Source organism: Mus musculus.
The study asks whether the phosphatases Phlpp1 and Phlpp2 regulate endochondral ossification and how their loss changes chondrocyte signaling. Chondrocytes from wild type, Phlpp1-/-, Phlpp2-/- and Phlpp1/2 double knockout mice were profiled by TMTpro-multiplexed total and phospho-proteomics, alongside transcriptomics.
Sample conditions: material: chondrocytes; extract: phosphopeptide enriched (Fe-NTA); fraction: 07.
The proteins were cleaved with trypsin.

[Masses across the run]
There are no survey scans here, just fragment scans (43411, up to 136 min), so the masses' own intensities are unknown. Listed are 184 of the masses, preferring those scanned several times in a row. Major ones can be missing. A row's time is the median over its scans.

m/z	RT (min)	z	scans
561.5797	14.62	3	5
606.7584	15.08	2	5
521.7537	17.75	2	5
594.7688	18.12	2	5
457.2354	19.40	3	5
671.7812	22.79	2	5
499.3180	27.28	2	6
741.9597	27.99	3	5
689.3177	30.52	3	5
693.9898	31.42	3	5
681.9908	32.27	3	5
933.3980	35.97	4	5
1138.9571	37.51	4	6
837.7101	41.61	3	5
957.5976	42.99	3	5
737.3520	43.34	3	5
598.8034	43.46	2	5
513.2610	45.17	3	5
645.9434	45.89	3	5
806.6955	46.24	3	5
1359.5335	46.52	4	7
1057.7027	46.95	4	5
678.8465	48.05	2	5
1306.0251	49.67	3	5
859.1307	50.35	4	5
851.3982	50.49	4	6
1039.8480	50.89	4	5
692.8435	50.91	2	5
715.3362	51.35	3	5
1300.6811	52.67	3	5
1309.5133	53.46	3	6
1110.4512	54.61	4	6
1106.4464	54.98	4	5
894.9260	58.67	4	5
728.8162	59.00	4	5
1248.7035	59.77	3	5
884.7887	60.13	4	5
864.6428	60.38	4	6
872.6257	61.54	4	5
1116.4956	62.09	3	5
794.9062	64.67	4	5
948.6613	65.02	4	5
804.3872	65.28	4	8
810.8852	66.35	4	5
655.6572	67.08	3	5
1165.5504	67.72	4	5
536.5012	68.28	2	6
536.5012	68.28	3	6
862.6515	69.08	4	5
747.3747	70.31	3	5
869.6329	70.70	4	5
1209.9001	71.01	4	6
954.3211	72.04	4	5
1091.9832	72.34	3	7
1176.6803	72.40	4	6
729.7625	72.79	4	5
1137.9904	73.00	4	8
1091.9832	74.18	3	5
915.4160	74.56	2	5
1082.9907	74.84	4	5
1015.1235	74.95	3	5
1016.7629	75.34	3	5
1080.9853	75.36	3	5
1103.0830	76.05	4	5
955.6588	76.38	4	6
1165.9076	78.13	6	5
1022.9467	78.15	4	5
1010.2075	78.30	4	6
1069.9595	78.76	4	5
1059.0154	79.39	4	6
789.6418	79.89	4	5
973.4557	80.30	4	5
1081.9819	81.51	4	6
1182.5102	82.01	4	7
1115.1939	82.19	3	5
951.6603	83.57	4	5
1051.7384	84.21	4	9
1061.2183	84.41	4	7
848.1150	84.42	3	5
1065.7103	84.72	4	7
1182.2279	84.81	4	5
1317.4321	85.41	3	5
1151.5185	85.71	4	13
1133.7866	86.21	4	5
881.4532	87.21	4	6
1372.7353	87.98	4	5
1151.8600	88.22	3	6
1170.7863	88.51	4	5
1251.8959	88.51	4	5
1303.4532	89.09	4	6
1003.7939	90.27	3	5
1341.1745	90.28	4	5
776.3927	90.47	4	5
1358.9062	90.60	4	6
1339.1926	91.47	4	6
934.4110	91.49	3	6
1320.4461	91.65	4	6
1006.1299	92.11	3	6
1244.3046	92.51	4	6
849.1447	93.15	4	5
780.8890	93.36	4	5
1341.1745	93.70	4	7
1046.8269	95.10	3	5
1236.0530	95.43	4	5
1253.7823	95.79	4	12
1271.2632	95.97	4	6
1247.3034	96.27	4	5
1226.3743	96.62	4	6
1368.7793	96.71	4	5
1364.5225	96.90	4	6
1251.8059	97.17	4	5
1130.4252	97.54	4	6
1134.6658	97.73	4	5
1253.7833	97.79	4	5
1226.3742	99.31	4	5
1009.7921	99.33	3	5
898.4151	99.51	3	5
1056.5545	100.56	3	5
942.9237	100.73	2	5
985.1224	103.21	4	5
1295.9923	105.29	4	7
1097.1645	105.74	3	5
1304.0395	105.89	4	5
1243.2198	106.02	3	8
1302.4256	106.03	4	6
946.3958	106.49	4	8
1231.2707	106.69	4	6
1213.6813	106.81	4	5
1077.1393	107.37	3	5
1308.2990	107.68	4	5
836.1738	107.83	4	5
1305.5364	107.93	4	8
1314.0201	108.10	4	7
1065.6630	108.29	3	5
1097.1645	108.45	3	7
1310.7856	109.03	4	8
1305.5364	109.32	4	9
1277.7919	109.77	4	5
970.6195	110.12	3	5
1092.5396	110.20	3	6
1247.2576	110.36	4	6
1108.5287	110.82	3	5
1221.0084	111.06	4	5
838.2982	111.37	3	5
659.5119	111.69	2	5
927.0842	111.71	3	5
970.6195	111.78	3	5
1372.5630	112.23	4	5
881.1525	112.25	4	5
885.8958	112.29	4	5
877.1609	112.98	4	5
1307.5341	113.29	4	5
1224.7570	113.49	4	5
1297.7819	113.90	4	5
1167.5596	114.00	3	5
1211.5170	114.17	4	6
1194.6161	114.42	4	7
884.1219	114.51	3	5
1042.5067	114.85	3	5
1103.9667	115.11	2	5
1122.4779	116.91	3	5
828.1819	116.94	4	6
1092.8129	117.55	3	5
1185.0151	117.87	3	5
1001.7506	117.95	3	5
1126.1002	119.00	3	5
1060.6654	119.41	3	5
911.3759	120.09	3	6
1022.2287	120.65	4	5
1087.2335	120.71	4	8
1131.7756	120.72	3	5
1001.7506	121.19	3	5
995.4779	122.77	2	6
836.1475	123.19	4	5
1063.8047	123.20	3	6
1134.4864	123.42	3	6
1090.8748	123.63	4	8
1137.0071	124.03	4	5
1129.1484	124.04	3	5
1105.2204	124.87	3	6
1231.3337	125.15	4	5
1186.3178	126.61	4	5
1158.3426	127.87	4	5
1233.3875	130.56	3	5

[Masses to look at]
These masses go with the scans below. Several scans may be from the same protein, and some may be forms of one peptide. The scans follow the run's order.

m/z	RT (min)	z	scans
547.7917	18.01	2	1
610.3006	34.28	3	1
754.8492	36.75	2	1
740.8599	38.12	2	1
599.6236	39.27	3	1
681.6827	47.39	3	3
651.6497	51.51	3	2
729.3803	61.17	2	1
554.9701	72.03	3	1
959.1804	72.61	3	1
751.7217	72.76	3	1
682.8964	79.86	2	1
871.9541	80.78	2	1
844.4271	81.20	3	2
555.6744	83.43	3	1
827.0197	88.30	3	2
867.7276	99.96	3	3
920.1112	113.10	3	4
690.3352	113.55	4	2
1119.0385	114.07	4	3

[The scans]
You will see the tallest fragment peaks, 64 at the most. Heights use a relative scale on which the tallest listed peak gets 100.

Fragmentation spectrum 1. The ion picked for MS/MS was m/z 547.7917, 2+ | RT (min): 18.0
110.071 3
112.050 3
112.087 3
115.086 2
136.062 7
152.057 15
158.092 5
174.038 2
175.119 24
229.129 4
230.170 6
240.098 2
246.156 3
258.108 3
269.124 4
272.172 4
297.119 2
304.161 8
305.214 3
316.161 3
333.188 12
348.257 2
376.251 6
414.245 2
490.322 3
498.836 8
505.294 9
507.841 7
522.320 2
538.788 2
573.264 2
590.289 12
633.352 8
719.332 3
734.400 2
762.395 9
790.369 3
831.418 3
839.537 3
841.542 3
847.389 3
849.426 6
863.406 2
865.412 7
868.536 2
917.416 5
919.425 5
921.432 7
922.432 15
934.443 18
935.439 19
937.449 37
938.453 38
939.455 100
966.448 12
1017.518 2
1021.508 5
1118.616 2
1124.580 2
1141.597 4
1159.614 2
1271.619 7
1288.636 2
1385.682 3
Sequence: (tmtpro)-AEQESAR (firm)
Source protein: Plectin (Plec, Q9QXS1)
Peak labels: 112.087: R-NH3 immonium; 158.092: y(1)-NH3; 175.119: y(1); 229.129: y(2)-NH3; 246.156: y(2); 305.214: intact tag; 316.161: y(3)-NH3; 333.188: y(3); 348.257: a(1); 376.251: b(1); 505.294: b(2); 538.788: precursor-H2O^2; 573.264: y(5)-NH3; 590.289: y(5); 633.352: b(3); 719.332: y(6); 734.400: a(4); 762.395: b(4); 831.418: b(5)-H2O; 849.426: b(5)

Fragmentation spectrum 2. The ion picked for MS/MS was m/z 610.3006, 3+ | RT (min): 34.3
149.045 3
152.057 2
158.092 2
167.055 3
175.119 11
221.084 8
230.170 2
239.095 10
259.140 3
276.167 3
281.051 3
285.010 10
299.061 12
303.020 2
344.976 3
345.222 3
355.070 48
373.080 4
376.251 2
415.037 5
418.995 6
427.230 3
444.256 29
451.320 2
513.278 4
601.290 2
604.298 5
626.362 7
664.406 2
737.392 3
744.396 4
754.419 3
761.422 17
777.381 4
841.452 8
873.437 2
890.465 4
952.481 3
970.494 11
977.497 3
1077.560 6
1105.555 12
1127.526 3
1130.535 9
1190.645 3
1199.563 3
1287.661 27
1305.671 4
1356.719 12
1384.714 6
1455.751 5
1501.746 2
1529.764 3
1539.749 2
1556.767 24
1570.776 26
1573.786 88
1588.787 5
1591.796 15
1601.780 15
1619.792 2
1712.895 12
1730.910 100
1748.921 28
Sequence: (tmtpro)-ARNDESQLS(ph)PATR (firm)
Source protein: Plectin (Plec, Q9QXS1)
Peak labels: 158.092: y(1)-NH3; 175.119: y(1); 259.140: y(2)-NH3; 276.167: y(2); 376.251: b(1); 427.230: y(4)-NH3; 444.256: y(4); 513.278: y(5)-H3PO4; 604.298: precursor-H2O^3; 626.362: y(6)-H3PO4; 744.396: b(4)-NH3; 754.419: y(7)-H3PO4; 761.422: b(4); 841.452: y(8)-H3PO4; 873.437: b(5)-NH3; 890.465: b(5); 970.494: y(9)-H3PO4; 977.497: b(6); 1077.560: a(7); 1105.555: b(7); 1199.563: y(11)-H3PO4; 1287.661: b(9)-H3PO4; 1384.714: b(10)-H3PO4; 1455.751: b(11)-H3PO4

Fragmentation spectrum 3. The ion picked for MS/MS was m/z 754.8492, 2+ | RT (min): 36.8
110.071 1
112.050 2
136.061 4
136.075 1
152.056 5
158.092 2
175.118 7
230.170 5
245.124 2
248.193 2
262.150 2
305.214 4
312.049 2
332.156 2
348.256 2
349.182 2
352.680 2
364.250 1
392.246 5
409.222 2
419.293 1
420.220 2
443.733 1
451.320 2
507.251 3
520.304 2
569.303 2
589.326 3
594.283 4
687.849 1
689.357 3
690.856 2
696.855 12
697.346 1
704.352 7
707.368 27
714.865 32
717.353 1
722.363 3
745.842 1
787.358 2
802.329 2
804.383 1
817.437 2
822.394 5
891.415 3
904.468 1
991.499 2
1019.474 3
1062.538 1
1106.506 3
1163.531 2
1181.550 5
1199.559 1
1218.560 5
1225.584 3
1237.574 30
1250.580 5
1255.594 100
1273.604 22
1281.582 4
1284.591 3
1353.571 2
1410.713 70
Sequence: (tmtpro)-SQS(ph)DLSSASSR (firm)
Source protein: Phosphatase and actin regulator (Phactr2, Q91VK6)
Peak labels: 158.092: y(1)-NH3; 175.118: y(1); 245.124: y(2)-NH3; 262.150: y(2); 305.214: intact tag; 332.156: y(3)-NH3; 349.182: y(3); 364.250: a(1); 392.246: b(1); 420.220: y(4); 507.251: y(5); 520.304: b(2); 589.326: b(3)-H3PO4; 594.283: y(6); 689.357: y(7)-H2O; 704.352: b(4)-H3PO4; 707.368: y(7); 745.842: precursor-H2O^2; 802.329: b(4); 804.383: y(8)-H2O; 817.437: b(5)-H3PO4; 822.394: y(8); 891.415: y(9)-H3PO4; 904.468: b(6)-H3PO4; 991.499: b(7)-H3PO4; 1019.474: y(10)-H3PO4; 1062.538: b(8)-H3PO4

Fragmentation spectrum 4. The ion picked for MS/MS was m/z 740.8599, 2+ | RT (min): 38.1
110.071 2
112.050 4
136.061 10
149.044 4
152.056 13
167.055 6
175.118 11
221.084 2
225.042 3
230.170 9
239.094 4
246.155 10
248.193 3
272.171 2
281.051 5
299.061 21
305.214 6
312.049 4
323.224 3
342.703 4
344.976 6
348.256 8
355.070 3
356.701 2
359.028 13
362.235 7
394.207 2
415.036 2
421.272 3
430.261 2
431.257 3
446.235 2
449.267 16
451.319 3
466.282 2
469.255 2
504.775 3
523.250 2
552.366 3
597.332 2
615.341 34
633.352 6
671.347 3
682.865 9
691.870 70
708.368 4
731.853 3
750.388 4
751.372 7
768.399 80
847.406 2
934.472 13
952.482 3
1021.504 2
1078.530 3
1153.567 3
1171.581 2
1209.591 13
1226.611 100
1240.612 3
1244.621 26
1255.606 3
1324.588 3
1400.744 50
Sequence: (tmtpro)-GSPS(ph)PPQAEAR (firm)
Source protein: SH3KBP1-binding protein 1 (Shkbp1, Q6P7W2)
Peak labels: 175.118: y(1); 246.155: y(2); 305.214: intact tag; 362.235: b(1); 394.207: internal PPQA; 421.272: a(2); 431.257: b(2)-H2O; 446.235: y(4); 449.267: b(2); 523.250: internal PPQAE; 615.341: b(4)-H3PO4; 671.347: y(6); 691.870: precursor-H3PO4^2; 731.853: precursor-H2O^2; 750.388: y(7)-H2O; 751.372: y(7)-NH3; 768.399: y(7); 934.472: y(9)-H3PO4; 1021.504: y(10)-H3PO4

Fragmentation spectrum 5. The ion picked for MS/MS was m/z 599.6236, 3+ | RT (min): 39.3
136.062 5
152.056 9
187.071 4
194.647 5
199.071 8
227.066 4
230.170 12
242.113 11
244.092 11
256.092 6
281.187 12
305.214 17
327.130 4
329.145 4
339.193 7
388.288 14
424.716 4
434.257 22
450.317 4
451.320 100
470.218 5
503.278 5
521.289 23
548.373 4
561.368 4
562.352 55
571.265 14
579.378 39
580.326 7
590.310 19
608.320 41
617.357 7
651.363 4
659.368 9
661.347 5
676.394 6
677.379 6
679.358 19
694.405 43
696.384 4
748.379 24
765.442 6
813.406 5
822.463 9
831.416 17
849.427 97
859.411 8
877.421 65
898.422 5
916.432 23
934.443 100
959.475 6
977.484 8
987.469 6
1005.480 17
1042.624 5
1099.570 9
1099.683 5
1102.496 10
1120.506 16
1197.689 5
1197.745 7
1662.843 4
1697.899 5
Sequence: (tmtpro)-ESSAS(ph)EGADQK(tmtpro) (firm)
Source protein: Scaffold attachment factor B1 (Safb, D3YXK2) (or a close relative)
Peak labels: 187.071: internal EG; 244.092: internal DQ; 305.214: intact tag; 339.193: y(3)-NH3^2; 434.257: b(1); 451.320: y(1); 503.278: b(2)-H2O; 521.289: b(2); 561.368: y(2)-H2O; 562.352: y(2)-NH3; 579.378: y(2); 580.326: a(3); 590.310: b(3)-H2O; 608.320: b(3); 651.363: a(4); 661.347: b(4)-H2O; 676.394: y(3)-H2O; 677.379: y(3)-NH3; 679.358: b(4); 694.405: y(3); 748.379: b(5)-H3PO4; 765.442: y(4); 822.463: y(5); 877.421: b(6)-H3PO4; 934.443: b(7)-H3PO4; 1005.480: b(8)-H3PO4; 1120.506: b(9)-H3PO4

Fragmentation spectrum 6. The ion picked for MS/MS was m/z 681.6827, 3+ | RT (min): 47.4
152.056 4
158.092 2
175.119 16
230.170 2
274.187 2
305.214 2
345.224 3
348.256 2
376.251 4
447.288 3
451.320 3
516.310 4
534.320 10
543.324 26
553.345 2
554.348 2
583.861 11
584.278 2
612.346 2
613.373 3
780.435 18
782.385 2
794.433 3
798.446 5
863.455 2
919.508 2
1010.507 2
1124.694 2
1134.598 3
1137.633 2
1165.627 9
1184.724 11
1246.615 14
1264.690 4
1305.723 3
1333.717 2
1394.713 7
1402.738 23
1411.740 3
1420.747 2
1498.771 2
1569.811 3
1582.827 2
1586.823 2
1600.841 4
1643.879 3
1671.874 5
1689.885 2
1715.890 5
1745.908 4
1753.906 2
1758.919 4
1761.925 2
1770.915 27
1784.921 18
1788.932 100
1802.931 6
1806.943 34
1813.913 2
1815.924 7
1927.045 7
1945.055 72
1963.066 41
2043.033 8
Sequence: (tmtpro)-AASPYSQRPAS(ph)PTAVR (firm)
Source protein: Plakophilin-4 (Pkp4, Q68FH0)
Peak labels: 158.092: y(1)-NH3; 175.119: y(1); 274.187: y(2); 305.214: intact tag; 345.224: y(3); 348.256: a(1); 376.251: b(1); 447.288: b(2); 516.310: b(3)-H2O; 534.320: b(3); 543.324: y(5); 612.346: y(6)-H3PO4; 780.435: y(8)-H3PO4; 794.433: b(5); 863.455: b(6)-H2O; 1137.633: a(8); 1165.627: b(8); 1305.723: a(10); 1333.717: b(10); 1402.738: b(11)-H3PO4; 1411.740: y(13)-H3PO4; 1498.771: y(14)-H3PO4; 1569.811: y(15)-H3PO4; 1600.841: b(13)-H3PO4; 1671.874: b(14)-H3PO4; 2043.033: precursor

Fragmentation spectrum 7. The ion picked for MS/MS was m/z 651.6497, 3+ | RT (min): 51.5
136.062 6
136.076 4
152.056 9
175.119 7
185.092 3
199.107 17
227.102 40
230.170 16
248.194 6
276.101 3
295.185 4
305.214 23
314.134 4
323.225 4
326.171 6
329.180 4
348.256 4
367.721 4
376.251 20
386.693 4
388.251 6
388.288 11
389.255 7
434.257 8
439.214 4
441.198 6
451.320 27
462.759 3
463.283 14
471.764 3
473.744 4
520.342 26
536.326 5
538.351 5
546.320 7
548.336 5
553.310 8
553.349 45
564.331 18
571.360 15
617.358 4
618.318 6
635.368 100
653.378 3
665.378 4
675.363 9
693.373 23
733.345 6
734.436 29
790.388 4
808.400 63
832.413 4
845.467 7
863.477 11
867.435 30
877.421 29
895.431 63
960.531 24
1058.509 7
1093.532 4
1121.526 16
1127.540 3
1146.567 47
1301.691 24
Sequence: (tmtpro)-ASTEDSPEVDS(ph)K(tmtpro) (firm)
Source protein: Transient receptor potential cation channel subfamily M member 7 (Trpm7, Q923J1)
Peak labels: 185.092: internal SP; 199.107: internal PE-CO; 227.102: internal PE; 305.214: intact tag; 314.134: internal SPE; 326.171: internal PEV; 348.256: a(1); 367.721: y(4)-H3PO4^2; 376.251: b(1); 441.198: internal PEVD; 451.320: y(1); 463.283: b(2); 520.342: y(2)-H3PO4; 546.320: b(3)-H2O; 564.331: b(3); 618.318: y(2); 635.368: y(3)-H3PO4; 665.378: a(4); 675.363: b(4)-H2O; 693.373: b(4); 733.345: y(3); 734.436: y(4)-H3PO4; 790.388: b(5)-H2O; 808.400: b(5); 832.413: y(4); 863.477: y(5)-H3PO4; 867.435: a(6); 877.421: b(6)-H2O; 895.431: b(6); 960.531: y(6)-H3PO4; 1058.509: y(6); 1093.532: a(8); 1121.526: b(8); 1127.540: y(7)-H2O

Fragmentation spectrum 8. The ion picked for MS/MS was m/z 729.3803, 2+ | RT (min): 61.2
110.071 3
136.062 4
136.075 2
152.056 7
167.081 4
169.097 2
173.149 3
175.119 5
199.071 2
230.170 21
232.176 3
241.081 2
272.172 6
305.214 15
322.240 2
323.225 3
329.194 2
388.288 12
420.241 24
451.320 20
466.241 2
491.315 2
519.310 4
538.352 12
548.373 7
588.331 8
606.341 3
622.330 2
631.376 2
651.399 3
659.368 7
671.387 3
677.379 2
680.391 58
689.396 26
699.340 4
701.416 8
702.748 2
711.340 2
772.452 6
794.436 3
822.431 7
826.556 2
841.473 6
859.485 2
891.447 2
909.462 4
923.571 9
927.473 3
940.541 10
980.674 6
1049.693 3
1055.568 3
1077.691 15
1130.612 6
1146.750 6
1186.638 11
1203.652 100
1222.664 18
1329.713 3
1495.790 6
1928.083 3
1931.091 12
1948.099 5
Sequence: (tmtpro)-DVS(ph)AYSK(tmtpro) (firm)
Source protein: Plectin (Plec, Q9QXS1)
Peak labels: 136.075: Y immonium; 305.214: intact tag; 420.241: b(1); 451.320: y(1); 491.315: a(2); 519.310: b(2); 538.352: y(2); 588.331: b(3)-H3PO4; 659.368: b(4)-H3PO4; 680.391: precursor-H3PO4^2; 701.416: y(3); 772.452: y(4); 822.431: b(5)-H3PO4; 841.473: y(5)-H3PO4; 909.462: b(6)-H3PO4; 940.541: y(6)-H3PO4

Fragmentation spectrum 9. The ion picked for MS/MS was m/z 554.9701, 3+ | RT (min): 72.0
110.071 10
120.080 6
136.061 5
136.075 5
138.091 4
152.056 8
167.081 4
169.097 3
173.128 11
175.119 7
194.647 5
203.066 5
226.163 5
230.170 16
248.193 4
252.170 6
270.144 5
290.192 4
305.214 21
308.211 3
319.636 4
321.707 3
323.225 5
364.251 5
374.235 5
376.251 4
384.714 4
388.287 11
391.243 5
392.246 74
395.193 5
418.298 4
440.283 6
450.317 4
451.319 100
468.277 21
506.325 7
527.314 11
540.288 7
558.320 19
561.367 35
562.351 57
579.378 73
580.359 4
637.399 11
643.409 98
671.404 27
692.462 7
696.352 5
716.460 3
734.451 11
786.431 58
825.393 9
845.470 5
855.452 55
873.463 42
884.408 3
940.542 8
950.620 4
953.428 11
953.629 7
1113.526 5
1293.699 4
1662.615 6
Sequence: (tmtpro)-SPS(ph)IDSIQK(tmtpro) (firm)
Source protein: Plakophilin-4 (Pkp4, Q68FH0) (or a close relative)
Peak labels: 203.066: internal DS; 226.163: y(1)^2; 290.192: y(2)^2; 305.214: intact tag; 364.251: a(1); 392.246: b(1); 451.319: y(1); 558.320: b(3)-H3PO4; 561.367: y(2)-H2O; 562.351: y(2)-NH3; 579.378: y(2); 671.404: b(4)-H3PO4; 692.462: y(3); 786.431: b(5)-H3PO4; 873.463: b(6)-H3PO4; 884.408: b(5); 953.428: b(6)-H2O

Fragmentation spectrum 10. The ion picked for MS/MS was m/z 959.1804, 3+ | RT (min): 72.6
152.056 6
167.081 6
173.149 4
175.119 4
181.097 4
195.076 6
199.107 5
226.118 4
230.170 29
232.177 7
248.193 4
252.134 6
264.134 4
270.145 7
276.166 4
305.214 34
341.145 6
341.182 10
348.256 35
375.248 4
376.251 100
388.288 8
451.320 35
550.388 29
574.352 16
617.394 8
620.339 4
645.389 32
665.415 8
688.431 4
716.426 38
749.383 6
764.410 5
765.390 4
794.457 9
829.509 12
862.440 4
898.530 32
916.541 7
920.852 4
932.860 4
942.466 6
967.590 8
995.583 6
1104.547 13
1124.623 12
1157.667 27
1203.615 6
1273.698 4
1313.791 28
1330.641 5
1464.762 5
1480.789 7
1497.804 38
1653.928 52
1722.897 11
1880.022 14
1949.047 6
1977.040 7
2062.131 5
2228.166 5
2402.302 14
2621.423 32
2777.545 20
Sequence: (tmtpro)-APTAALS(ph)PEPQDSK(tmtpro)EDVK(tmtpro) (firm)
Source protein: Scaffold attachment factor B1 (Safb, D3YXK2) (or a close relative)
Peak labels: 181.097: internal PT-H2O; 199.107: internal PT; 226.118: internal PQ; 252.134: internal PTA-H2O; 270.145: internal PTA; 305.214: intact tag; 341.145: internal PQD; 341.182: internal PTAA; 348.256: a(1); 376.251: b(1); 451.320: y(1); 550.388: y(2); 574.352: b(3); 617.394: a(4); 645.389: b(4); 665.415: y(3); 688.431: a(5); 716.426: b(5); 764.410: internal DSK(tmtpro)E; 794.457: y(4); 829.509: b(6); 898.530: b(7)-H3PO4; 995.583: b(8)-H3PO4; 1124.623: b(9)-H3PO4; 1313.791: y(6); 1464.762: b(12)-H3PO4; 1653.928: y(9); 1880.022: y(11); 1949.047: y(12)-H3PO4; 2062.131: y(13)-H3PO4; 2228.166: b(16)-H3PO4; 2402.302: y(17)-H3PO4

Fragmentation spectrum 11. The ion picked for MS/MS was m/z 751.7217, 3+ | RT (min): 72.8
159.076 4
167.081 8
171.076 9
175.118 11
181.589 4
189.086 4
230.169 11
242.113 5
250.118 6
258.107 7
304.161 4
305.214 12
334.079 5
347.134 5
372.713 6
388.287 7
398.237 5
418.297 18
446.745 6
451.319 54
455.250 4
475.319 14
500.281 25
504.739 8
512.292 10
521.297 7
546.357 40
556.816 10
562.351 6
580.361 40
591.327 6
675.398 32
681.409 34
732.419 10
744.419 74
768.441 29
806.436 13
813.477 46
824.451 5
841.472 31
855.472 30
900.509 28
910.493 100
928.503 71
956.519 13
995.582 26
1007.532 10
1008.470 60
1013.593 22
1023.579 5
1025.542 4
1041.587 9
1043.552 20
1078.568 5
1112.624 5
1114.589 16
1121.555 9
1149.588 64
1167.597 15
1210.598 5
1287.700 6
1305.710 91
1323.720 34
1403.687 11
Sequence: (tmtpro)-LGAES(ph)PSIASTSSTEK(tmtpro) (firm)
Source protein: Plakophilin-4 (Pkp4, Q68FH0)
Peak labels: 159.076: internal AS; 171.076: internal ST-H2O; 189.086: internal ST; 258.107: internal GAE; 305.214: intact tag; 418.297: b(1); 451.319: y(1); 475.319: b(2); 546.357: b(3); 562.351: y(2)-H2O; 580.361: y(2); 675.398: b(4); 681.409: y(3); 744.419: b(5)-H3PO4; 768.441: y(4); 841.472: b(6)-H3PO4; 855.472: y(5); 928.503: b(7)-H3PO4; 956.519: y(6); 1008.470: b(7)-H2O; 1025.542: y(7)-H2O; 1041.587: b(8)-H3PO4; 1043.552: y(7); 1112.624: b(9)-H3PO4; 1114.589: y(8); 1121.555: b(8)-H2O; 1210.598: b(9)

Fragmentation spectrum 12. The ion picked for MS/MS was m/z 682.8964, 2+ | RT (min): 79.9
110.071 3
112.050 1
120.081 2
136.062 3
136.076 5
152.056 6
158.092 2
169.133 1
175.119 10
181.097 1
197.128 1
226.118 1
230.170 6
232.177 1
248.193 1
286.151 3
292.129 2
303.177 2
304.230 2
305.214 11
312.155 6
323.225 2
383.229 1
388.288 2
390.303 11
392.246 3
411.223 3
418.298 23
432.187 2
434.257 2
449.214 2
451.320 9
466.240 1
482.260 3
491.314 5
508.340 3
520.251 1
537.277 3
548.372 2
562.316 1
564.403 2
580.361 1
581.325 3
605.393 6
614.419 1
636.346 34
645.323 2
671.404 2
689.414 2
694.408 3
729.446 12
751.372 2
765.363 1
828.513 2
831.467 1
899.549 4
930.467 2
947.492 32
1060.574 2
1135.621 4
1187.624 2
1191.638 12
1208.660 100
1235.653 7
Sequence: (tmtpro)-LPVDVAYQR (firm)
Source protein: Plectin (Plec, Q9QXS1)
Peak labels: 136.076: Y immonium; 158.092: y(1)-NH3; 175.119: y(1); 286.151: y(2)-NH3; 303.177: y(2); 305.214: intact tag; 312.155: internal PVD; 390.303: a(1); 411.223: internal PVDV; 418.298: b(1); 449.214: y(3)-NH3; 466.240: y(3); 482.260: internal PVDVA; 520.251: y(4)-NH3; 537.277: y(4); 614.419: b(3); 636.346: y(5); 645.323: internal PVDVAY; 729.446: b(4); 751.372: y(6); 828.513: b(5); 899.549: b(6); 930.467: y(8)-NH3; 947.492: y(8)

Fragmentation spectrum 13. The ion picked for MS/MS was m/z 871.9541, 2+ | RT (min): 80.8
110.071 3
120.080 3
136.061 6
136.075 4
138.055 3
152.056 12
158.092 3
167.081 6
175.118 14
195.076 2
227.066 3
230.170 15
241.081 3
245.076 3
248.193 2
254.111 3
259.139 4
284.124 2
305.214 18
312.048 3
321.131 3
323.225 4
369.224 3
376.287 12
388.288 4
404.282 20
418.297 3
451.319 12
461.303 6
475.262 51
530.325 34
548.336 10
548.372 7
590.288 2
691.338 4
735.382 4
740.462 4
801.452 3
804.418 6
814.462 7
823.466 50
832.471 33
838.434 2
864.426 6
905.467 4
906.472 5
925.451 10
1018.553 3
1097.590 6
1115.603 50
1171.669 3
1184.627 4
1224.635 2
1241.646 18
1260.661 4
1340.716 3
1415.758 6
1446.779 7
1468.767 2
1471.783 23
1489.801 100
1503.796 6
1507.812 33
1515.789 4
Sequence: (tmtpro)-VGS(ph)PLTLTDAQTR (firm)
Source protein: Plakophilin-4 (Pkp4, Q68FH0)
Peak labels: 158.092: y(1)-NH3; 175.118: y(1); 259.139: y(2)-NH3; 305.214: intact tag; 376.287: a(1); 404.282: b(1); 461.303: b(2); 475.262: y(4); 530.325: b(3)-H3PO4; 590.288: y(5); 691.338: y(6); 740.462: b(5)-H3PO4; 804.418: y(7); 838.434: b(5); 905.467: y(8); 1018.553: y(9); 1097.590: y(10)-H2O; 1115.603: y(10); 1184.627: y(11)-H3PO4; 1241.646: y(12)-H3PO4

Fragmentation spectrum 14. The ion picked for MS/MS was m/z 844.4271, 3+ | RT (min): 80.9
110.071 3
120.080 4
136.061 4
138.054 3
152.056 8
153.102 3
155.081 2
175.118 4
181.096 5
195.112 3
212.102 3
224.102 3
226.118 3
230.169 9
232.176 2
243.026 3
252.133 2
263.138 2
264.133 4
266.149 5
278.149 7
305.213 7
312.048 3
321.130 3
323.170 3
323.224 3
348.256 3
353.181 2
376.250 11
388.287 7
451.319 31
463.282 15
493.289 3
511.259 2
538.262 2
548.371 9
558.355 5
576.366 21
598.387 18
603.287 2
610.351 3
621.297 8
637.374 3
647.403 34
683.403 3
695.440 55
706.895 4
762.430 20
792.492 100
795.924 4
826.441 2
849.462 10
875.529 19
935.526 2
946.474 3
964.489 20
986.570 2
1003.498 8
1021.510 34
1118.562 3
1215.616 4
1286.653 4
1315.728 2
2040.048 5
Sequence: (tmtpro)-ASIAN(deam)S(ph)DGPPAGSQTPPFK(tmtpro) (good)
Source protein: Phosphatase and actin regulator (Phactr2, Q91VK6)
Peak labels: 120.080: F immonium; 155.081: internal GP; 195.112: internal PP; 226.118: internal PAG; 252.133: internal GPP; 266.149: internal PPA; 305.213: intact tag; 323.170: internal GPPA; 348.256: a(1); 376.250: b(1); 451.319: y(1); 463.282: b(2); 538.262: internal PPAGSQ; 548.371: a(3); 558.355: b(3)-H2O; 576.366: b(3); 598.387: y(2); 647.403: b(4); 695.440: y(3); 706.895: y(11)-H2O^2; 762.430: b(5); 792.492: y(4); 875.529: y(5)-H2O; 946.474: b(7)-H3PO4; 1003.498: b(8)-H3PO4; 1315.728: y(10)-H2O

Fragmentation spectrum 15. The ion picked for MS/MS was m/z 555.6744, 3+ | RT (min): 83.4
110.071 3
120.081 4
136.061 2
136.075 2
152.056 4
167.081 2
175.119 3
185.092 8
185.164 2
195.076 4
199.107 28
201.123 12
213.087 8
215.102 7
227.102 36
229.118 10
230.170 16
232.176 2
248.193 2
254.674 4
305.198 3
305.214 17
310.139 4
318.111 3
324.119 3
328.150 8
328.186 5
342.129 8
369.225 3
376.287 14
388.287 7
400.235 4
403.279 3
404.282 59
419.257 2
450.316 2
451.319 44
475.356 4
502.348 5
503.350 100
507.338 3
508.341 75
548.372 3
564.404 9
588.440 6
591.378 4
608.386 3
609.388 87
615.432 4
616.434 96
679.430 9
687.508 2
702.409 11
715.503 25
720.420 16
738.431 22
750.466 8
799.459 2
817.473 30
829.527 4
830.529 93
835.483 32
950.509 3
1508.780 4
Sequence: (tmtpro)-VVIVDPETGK(tmtpro) (firm)
Source protein: Plectin (Plec, Q9QXS1)
Peak labels: 185.092: internal DP-CO; 199.107: internal PE-CO; 213.087: internal DP; 215.102: internal VD; 227.102: internal PE; 254.674: y(2)^2; 305.198: y(3)^2; 305.214: intact tag; 310.139: internal PET-H2O; 324.119: internal DPE-H2O; 328.150: internal PET; 328.186: internal IVD; 342.129: internal DPE; 376.287: a(1); 404.282: b(1); 451.319: y(1); 475.356: a(2); 503.350: b(2); 508.341: y(2); 588.440: a(3); 591.378: y(3)-H2O; 609.388: y(3); 616.434: b(3); 687.508: a(4); 715.503: b(4); 720.420: y(4)-H2O; 738.431: y(4); 817.473: y(5)-H2O; 830.529: b(5); 835.483: y(5); 950.509: y(6)

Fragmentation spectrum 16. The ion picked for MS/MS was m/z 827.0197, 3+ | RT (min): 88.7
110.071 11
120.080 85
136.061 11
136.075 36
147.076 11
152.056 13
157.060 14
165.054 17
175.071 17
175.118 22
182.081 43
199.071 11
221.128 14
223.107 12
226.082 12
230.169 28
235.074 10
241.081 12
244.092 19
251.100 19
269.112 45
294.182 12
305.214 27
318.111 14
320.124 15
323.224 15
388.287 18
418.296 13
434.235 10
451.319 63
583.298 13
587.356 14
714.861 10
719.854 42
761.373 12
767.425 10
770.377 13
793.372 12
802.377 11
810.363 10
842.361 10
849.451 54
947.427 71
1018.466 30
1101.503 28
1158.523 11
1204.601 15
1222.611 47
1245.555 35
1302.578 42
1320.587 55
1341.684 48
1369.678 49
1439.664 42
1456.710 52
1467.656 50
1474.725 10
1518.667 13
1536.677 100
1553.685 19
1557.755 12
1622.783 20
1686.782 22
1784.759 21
Sequence: (tmtpro)-RGS(ph)FDATGSGFSM(ox)TFSSSSY (firm)
Source protein: Plectin (Plec, Q9QXS1)
Peak labels: 120.080: F immonium; 136.075: Y immonium; 147.076: internal SS-CO; 157.060: internal SS-H2O; 175.071: internal SS; 182.081: y(1); 235.074: internal SM(ox); 251.100: y(2)-H2O; 269.112: y(2); 294.182: b(3)-H3PO4^2; 305.214: intact tag; 583.298: b(9)-H3PO4^2; 587.356: b(3)-H3PO4; 802.377: b(13)-H3PO4^2; 842.361: b(13)-H2O^2; 849.451: b(5)-H3PO4; 947.427: b(5); 1018.466: b(6); 1101.503: b(7)-H2O; 1158.523: b(8)-H2O; 1222.611: b(10)-H3PO4; 1245.555: b(9)-H2O; 1302.578: b(10)-H2O; 1320.587: b(10); 1369.678: b(11)-H3PO4; 1439.664: a(11); 1456.710: b(12)-H3PO4; 1467.656: b(11); 1536.677: b(12)-H2O; 1784.759: b(14)-H2O

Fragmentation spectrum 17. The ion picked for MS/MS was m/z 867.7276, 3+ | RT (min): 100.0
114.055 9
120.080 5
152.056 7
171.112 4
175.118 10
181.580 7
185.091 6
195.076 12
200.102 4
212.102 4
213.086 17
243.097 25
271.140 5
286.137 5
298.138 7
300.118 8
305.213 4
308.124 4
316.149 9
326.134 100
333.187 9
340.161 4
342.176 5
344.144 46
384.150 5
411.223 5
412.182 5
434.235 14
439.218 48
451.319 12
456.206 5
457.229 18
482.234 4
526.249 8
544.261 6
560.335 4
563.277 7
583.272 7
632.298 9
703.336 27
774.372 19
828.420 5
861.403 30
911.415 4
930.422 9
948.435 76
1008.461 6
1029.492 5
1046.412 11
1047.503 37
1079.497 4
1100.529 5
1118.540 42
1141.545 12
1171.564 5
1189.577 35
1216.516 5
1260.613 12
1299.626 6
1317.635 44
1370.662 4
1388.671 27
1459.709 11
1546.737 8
Sequence: (ac)-AETLSGLGDASAAGAAAVSSAAS(ph)ETGTR (firm)
Source protein: Scaffold attachment factor B1 (Safb, D3YXK2)
Peak labels: 114.055: b(1); 171.112: internal GL; 175.118: y(1); 200.102: internal AAG; 243.097: b(2); 271.140: internal AAGA; 286.137: internal LGD; 316.149: a(3); 326.134: b(3)-H2O; 333.187: y(3); 344.144: b(3); 434.235: y(4); 439.218: b(4)-H2O; 457.229: b(4); 526.249: b(5)-H2O; 544.261: b(5); 563.277: y(5); 583.272: b(6)-H2O; 632.298: y(6)-H3PO4; 703.336: y(7)-H3PO4; 774.372: y(8)-H3PO4; 861.403: y(9)-H3PO4; 948.435: y(10)-H3PO4; 1046.412: y(10); 1047.503: y(11)-H3PO4; 1118.540: y(12)-H3PO4; 1189.577: y(13)-H3PO4; 1216.516: y(12); 1260.613: y(14)-H3PO4; 1317.635: y(15)-H3PO4; 1388.671: y(16)-H3PO4; 1459.709: y(17)-H3PO4; 1546.737: y(18)-H3PO4

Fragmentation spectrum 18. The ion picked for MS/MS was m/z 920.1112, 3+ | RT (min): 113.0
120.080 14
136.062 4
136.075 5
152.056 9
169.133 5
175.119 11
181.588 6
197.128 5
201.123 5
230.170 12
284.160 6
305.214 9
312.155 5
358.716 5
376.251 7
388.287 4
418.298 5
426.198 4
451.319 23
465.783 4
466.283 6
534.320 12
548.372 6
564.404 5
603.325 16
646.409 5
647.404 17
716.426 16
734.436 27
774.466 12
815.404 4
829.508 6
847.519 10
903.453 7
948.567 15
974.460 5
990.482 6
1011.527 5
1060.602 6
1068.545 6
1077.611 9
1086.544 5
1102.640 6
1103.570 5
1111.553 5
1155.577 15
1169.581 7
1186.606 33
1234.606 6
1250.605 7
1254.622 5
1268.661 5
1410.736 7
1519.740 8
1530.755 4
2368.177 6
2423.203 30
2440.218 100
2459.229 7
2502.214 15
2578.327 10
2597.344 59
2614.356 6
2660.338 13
Sequence: (tmtpro)-AGTLSITEFADM(ox)LSGNAGGFRS(ph)R (good); or (tmtpro)-AGTLSITEFADM(ox)LS(ph)GNAGGFRSR (speculative)
Source protein: Plectin (Plec, Q9QXS1)
Peak labels for the first candidate: 120.080: F immonium; 175.119: y(1); 305.214: intact tag; 376.251: b(1); 534.320: b(3); 647.404: b(4); 716.426: b(5)-H2O; 734.436: b(5); 829.508: b(6)-H2O; 847.519: b(6); 903.453: y(9)-H3PO4; 948.567: b(7); 990.482: y(10)-H3PO4; 1077.611: b(8); 1103.570: y(11)-H3PO4; 1250.605: y(12)-H3PO4; 1410.736: b(11)

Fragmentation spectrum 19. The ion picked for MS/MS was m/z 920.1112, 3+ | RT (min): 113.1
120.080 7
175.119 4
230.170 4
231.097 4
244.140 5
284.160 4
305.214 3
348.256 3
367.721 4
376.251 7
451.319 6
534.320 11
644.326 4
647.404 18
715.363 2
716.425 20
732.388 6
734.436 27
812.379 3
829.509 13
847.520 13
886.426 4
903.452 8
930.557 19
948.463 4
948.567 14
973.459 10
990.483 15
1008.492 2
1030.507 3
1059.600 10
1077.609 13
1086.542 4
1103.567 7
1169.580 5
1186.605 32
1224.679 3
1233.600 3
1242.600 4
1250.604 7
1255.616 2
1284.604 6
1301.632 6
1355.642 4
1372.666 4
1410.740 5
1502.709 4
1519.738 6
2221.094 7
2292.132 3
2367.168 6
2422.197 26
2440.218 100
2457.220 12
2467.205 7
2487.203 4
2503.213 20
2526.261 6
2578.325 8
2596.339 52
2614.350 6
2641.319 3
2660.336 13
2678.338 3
The same precursor as scan 18 and at about the same time. Shared peaks include that scan's b(3), b(4), b(5), b(6), b(7), b(8), b(11) and y(1).
Sequence: (tmtpro)-AGTLSITEFADM(ox)LSGNAGGFRS(ph)R (firm)
Source protein: Plectin (Plec, Q9QXS1)
Peak labels: 120.080: F immonium; 175.119: y(1); 244.140: y(2)-H3PO4; 305.214: intact tag; 348.256: a(1); 376.251: b(1); 534.320: b(3); 647.404: b(4); 716.425: b(5)-H2O; 732.388: y(7)-H3PO4; 734.436: b(5); 829.509: b(6)-H2O; 847.520: b(6); 903.452: y(9)-H3PO4; 930.557: b(7)-H2O; 948.567: b(7); 990.483: y(10)-H3PO4; 1059.600: b(8)-H2O; 1077.609: b(8); 1103.567: y(11)-H3PO4; 1224.679: b(9); 1250.604: y(12)-H3PO4; 1410.740: b(11)

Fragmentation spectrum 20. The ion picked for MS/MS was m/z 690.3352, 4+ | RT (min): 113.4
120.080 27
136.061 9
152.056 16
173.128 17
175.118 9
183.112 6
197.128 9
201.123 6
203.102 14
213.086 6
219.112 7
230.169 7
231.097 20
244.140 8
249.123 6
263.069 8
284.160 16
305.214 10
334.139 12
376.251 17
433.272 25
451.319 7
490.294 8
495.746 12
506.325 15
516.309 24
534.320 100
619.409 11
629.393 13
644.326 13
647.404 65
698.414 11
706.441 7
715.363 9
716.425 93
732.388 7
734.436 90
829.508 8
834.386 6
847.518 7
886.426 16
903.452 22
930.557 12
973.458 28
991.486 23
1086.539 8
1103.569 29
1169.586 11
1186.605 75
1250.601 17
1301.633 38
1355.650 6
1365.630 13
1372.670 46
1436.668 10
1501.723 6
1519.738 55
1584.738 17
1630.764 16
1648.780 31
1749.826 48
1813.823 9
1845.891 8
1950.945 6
Same neutral mass as scan 18, in a different charge state and at about the same time. Recurring here: that scan's b(1), b(3), b(4), b(5), b(6) and y(1).
Sequence: (tmtpro)-AGTLSITEFADM(ox)LSGNAGGFRS(ph)R (firm)
Source protein: Plectin (Plec, Q9QXS1)
Peak labels: 120.080: F immonium; 173.128: internal LS-CO; 175.118: y(1); 183.112: internal LS-H2O; 201.123: internal LS; 203.102: internal TE-CO; 213.086: internal TE-H2O; 219.112: internal FA; 231.097: internal TE; 244.140: y(2)-H3PO4; 263.069: internal DM(ox); 305.214: intact tag; 334.139: internal FAD; 376.251: b(1); 433.272: b(2); 495.746: y(10)-H3PO4^2; 506.325: a(3); 516.309: b(3)-H2O; 534.320: b(3); 619.409: a(4); 629.393: b(4)-H2O; 647.404: b(4); 706.441: a(5); 716.425: b(5)-H2O; 732.388: y(7)-H3PO4; 734.436: b(5); 829.508: b(6)-H2O; 847.518: b(6); 903.452: y(9)-H3PO4; 930.557: b(7)-H2O; 1103.569: y(11)-H3PO4; 1250.601: y(12)-H3PO4; 1365.630: y(13)-H3PO4; 1436.668: y(14)-H3PO4; 1813.823: y(17)-H3PO4

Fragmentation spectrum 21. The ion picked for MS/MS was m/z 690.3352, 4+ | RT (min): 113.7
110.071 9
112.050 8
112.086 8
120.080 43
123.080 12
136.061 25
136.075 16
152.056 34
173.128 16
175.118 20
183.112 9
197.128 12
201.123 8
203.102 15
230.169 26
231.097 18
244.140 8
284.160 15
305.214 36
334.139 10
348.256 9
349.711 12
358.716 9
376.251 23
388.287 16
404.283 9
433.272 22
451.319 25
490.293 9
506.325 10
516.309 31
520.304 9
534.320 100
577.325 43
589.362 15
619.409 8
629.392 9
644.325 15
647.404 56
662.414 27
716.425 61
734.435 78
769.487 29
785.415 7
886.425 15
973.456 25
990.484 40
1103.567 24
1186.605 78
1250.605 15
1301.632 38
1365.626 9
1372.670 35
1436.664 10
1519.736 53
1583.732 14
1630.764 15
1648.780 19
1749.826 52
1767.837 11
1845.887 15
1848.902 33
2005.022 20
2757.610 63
The same precursor as scan 20 and at about the same time. The peaks in common include scan 20's b(1), b(2), b(3), b(4), b(5) and y(1).
Sequence: (tmtpro)-AGTLSITEFADM(ox)LSGNAGGFRS(ph)R (good); or (tmtpro)-AGTLSITEFADM(ox)LS(ph)GNAGGFRSR (speculative)
Source protein: Plectin (Plec, Q9QXS1)
Peak labels for the first candidate: 112.086: R-NH3 immonium; 120.080: F immonium; 175.118: y(1); 244.140: y(2)-H3PO4; 305.214: intact tag; 334.139: internal FAD; 348.256: a(1); 376.251: b(1); 433.272: b(2); 506.325: a(3); 516.309: b(3)-H2O; 534.320: b(3); 619.409: a(4); 629.392: b(4)-H2O; 647.404: b(4); 716.425: b(5)-H2O; 734.435: b(5); 990.484: y(10)-H3PO4; 1103.567: y(11)-H3PO4; 1250.605: y(12)-H3PO4; 1365.626: y(13)-H3PO4; 1436.664: y(14)-H3PO4; 1583.732: y(15)-H3PO4

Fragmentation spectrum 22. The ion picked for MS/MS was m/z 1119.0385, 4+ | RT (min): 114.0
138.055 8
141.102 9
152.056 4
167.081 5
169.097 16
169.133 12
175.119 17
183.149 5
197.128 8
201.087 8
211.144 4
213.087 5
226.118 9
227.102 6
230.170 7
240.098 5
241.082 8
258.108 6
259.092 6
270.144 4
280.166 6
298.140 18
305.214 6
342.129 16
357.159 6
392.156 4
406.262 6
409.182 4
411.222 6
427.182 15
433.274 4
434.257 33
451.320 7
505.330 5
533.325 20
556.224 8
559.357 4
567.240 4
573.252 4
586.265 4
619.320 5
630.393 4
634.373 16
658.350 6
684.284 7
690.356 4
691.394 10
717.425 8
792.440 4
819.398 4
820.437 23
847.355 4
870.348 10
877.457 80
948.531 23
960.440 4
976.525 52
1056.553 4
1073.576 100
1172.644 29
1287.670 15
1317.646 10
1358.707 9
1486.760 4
Sequence: (tmtpro)-EVTGEGVPEDPQGGS(ph)PLAEVVPAEEEQADVPVC(cam)SAASLLR (good)
Source protein: Little elongation complex subunit 1 (Ice1, E9Q286)
Peak labels: 141.102: internal PA-CO; 169.097: internal PA; 169.133: internal VP-CO; 175.119: y(1); 183.149: internal PL-CO; 197.128: internal VP; 201.087: internal AE; 211.144: internal PL; 213.087: internal DP; 226.118: internal PQ; 227.102: internal PE; 240.098: internal EQ-H2O; 241.082: internal EE-H2O; 258.108: internal EQ; 259.092: internal EE; 298.140: internal PAE; 305.214: intact tag; 342.129: internal PED; 357.159: internal PVC(cam); 406.262: a(1); 411.222: internal PLAE; 427.182: internal PAEE; 434.257: b(1); 505.330: a(2); 533.325: b(2); 556.224: internal PAEEE; 559.357: y(5); 567.240: internal PEDPQ; 586.265: internal PVC(cam)SAA; 630.393: y(6); 634.373: b(3); 684.284: internal PAEEEQ; 691.394: b(4); 717.425: y(7); 792.440: a(5); 820.437: b(5); 877.457: b(6); 948.531: a(7); 976.525: b(7); 1056.553: y(10)-NH3; 1073.576: b(8); 1172.644: y(11); 1287.670: y(12); 1317.646: b(10); 1358.707: y(13); 1486.760: y(14)

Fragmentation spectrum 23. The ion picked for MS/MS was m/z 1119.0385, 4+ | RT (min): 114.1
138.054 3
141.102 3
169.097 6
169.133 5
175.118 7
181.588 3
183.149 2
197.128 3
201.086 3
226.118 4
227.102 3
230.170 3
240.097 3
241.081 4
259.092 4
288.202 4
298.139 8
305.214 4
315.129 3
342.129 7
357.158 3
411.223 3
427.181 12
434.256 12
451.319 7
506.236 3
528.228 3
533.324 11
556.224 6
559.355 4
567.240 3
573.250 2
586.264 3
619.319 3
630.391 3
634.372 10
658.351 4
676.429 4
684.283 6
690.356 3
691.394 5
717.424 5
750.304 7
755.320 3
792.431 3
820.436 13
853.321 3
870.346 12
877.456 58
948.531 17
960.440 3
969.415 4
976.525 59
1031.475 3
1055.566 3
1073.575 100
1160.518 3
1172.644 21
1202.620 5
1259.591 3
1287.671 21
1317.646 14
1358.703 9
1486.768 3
Same precursor as scan 22 and at about the same time. Shared peaks include scan 22's y(1), y(5), y(6), y(7), y(11), y(12), y(13) and y(14).
Sequence: (tmtpro)-EVTGEGVPEDPQGGS(ph)PLAEVVPAEEEQADVPVC(cam)SAASLLR (good)
Source protein: Little elongation complex subunit 1 (Ice1, E9Q286)
Peak labels: 141.102: internal PA-CO; 169.097: internal PA; 169.133: internal VP-CO; 175.118: y(1); 197.128: internal VP; 201.086: internal AE; 226.118: internal PQ; 227.102: internal PE; 241.081: internal EE-H2O; 259.092: internal EE; 288.202: y(2); 298.139: internal PAE; 305.214: intact tag; 315.129: internal QAD; 342.129: internal PED; 357.158: internal PVC(cam); 411.223: internal PLAE; 427.181: internal PAEE; 434.256: b(1); 533.324: b(2); 556.224: internal PAEEE; 559.355: y(5); 567.240: internal PEDPQ; 586.264: internal PVC(cam)SAA; 630.391: y(6); 634.372: b(3); 684.283: internal PAEEEQ; 691.394: b(4); 717.424: y(7); 820.436: b(5); 877.456: b(6); 948.531: a(7); 976.525: b(7); 1055.566: b(8)-H2O; 1073.575: b(8); 1172.644: y(11); 1202.620: b(9); 1287.671: y(12); 1317.646: b(10); 1358.703: y(13); 1486.768: y(14)

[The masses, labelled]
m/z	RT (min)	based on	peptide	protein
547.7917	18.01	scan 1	(tmtpro)-AEQESAR	Plec
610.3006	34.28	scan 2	(tmtpro)-ARNDESQLS(ph)PATR	Plec
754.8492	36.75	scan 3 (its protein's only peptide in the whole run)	(tmtpro)-SQS(ph)DLSSASSR	Phactr2 (rests on one peptide)
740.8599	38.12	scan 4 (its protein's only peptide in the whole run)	(tmtpro)-GSPS(ph)PPQAEAR	Shkbp1 (rests on one peptide)
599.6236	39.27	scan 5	(tmtpro)-ESSAS(ph)EGADQK(tmtpro)	Safb (or a close relative)
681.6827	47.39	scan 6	(tmtpro)-AASPYSQRPAS(ph)PTAVR	Pkp4
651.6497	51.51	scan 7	(tmtpro)-ASTEDSPEVDS(ph)K(tmtpro)	Trpm7
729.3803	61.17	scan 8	(tmtpro)-DVS(ph)AYSK(tmtpro)	Plec
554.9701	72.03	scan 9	(tmtpro)-SPS(ph)IDSIQK(tmtpro)	Pkp4 (or a close relative)
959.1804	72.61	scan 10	(tmtpro)-APTAALS(ph)PEPQDSK(tmtpro)EDVK(tmtpro)	Safb (or a close relative)
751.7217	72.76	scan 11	(tmtpro)-LGAES(ph)PSIASTSSTEK(tmtpro)	Pkp4
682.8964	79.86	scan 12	(tmtpro)-LPVDVAYQR	Plec
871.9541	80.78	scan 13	(tmtpro)-VGS(ph)PLTLTDAQTR	Pkp4
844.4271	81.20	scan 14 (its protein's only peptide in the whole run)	(tmtpro)-ASIAN(deam)S(ph)DGPPAGSQTPPFK(tmtpro)	Phactr2 (rests on one peptide)
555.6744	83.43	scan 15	(tmtpro)-VVIVDPETGK(tmtpro)	Plec
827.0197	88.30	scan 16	(tmtpro)-RGS(ph)FDATGSGFSM(ox)TFSSSSY	Plec
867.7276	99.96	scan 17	(ac)-AETLSGLGDASAAGAAAVSSAAS(ph)ETGTR	Safb
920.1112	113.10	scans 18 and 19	(tmtpro)-AGTLSITEFADM(ox)LSGNAGGFRS(ph)R	Plec
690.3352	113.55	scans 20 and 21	(tmtpro)-AGTLSITEFADM(ox)LSGNAGGFRS(ph)R	Plec
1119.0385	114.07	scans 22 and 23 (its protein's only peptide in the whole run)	(tmtpro)-EVTGEGVPEDPQGGS(ph)PLAEVVPAEEEQADVPVC(cam)SAASLLR	Ice1 (rests on one peptide)

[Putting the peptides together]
- Scans 1, 2, 8, 12, 15, 16, 18, 19, 20 and 21: 7 peptides of Plectin (Plec, Q9QXS1). These scans cover residues 720-732, 2173-2179, 3627-3635, 4285-4294, 4368-4390, 4571-4577 and 4647-4666 of its 4691 residues.
- Scans 3 and 14: 2 peptides of Phosphatase and actin regulator (Phactr2, Q91VK6). These scans cover residues 100-110 and 128-146 of its 673 residues.
- Scans 5, 10 and 17: 3 peptides of Scaffold attachment factor B1 (Safb, D3YXK2). These scans cover residues 2-29, 360-377 and 393-403 of its 937 residues. 2 of the peptides could also come from a close relative.
- Scans 6, 9, 11 and 13: 4 peptides of Plakophilin-4 (Pkp4, Q68FH0). These scans cover residues 71-86, 270-285, 311-323 and 509-517 of its 1190 residues. 1 of the peptides could also come from a close relative.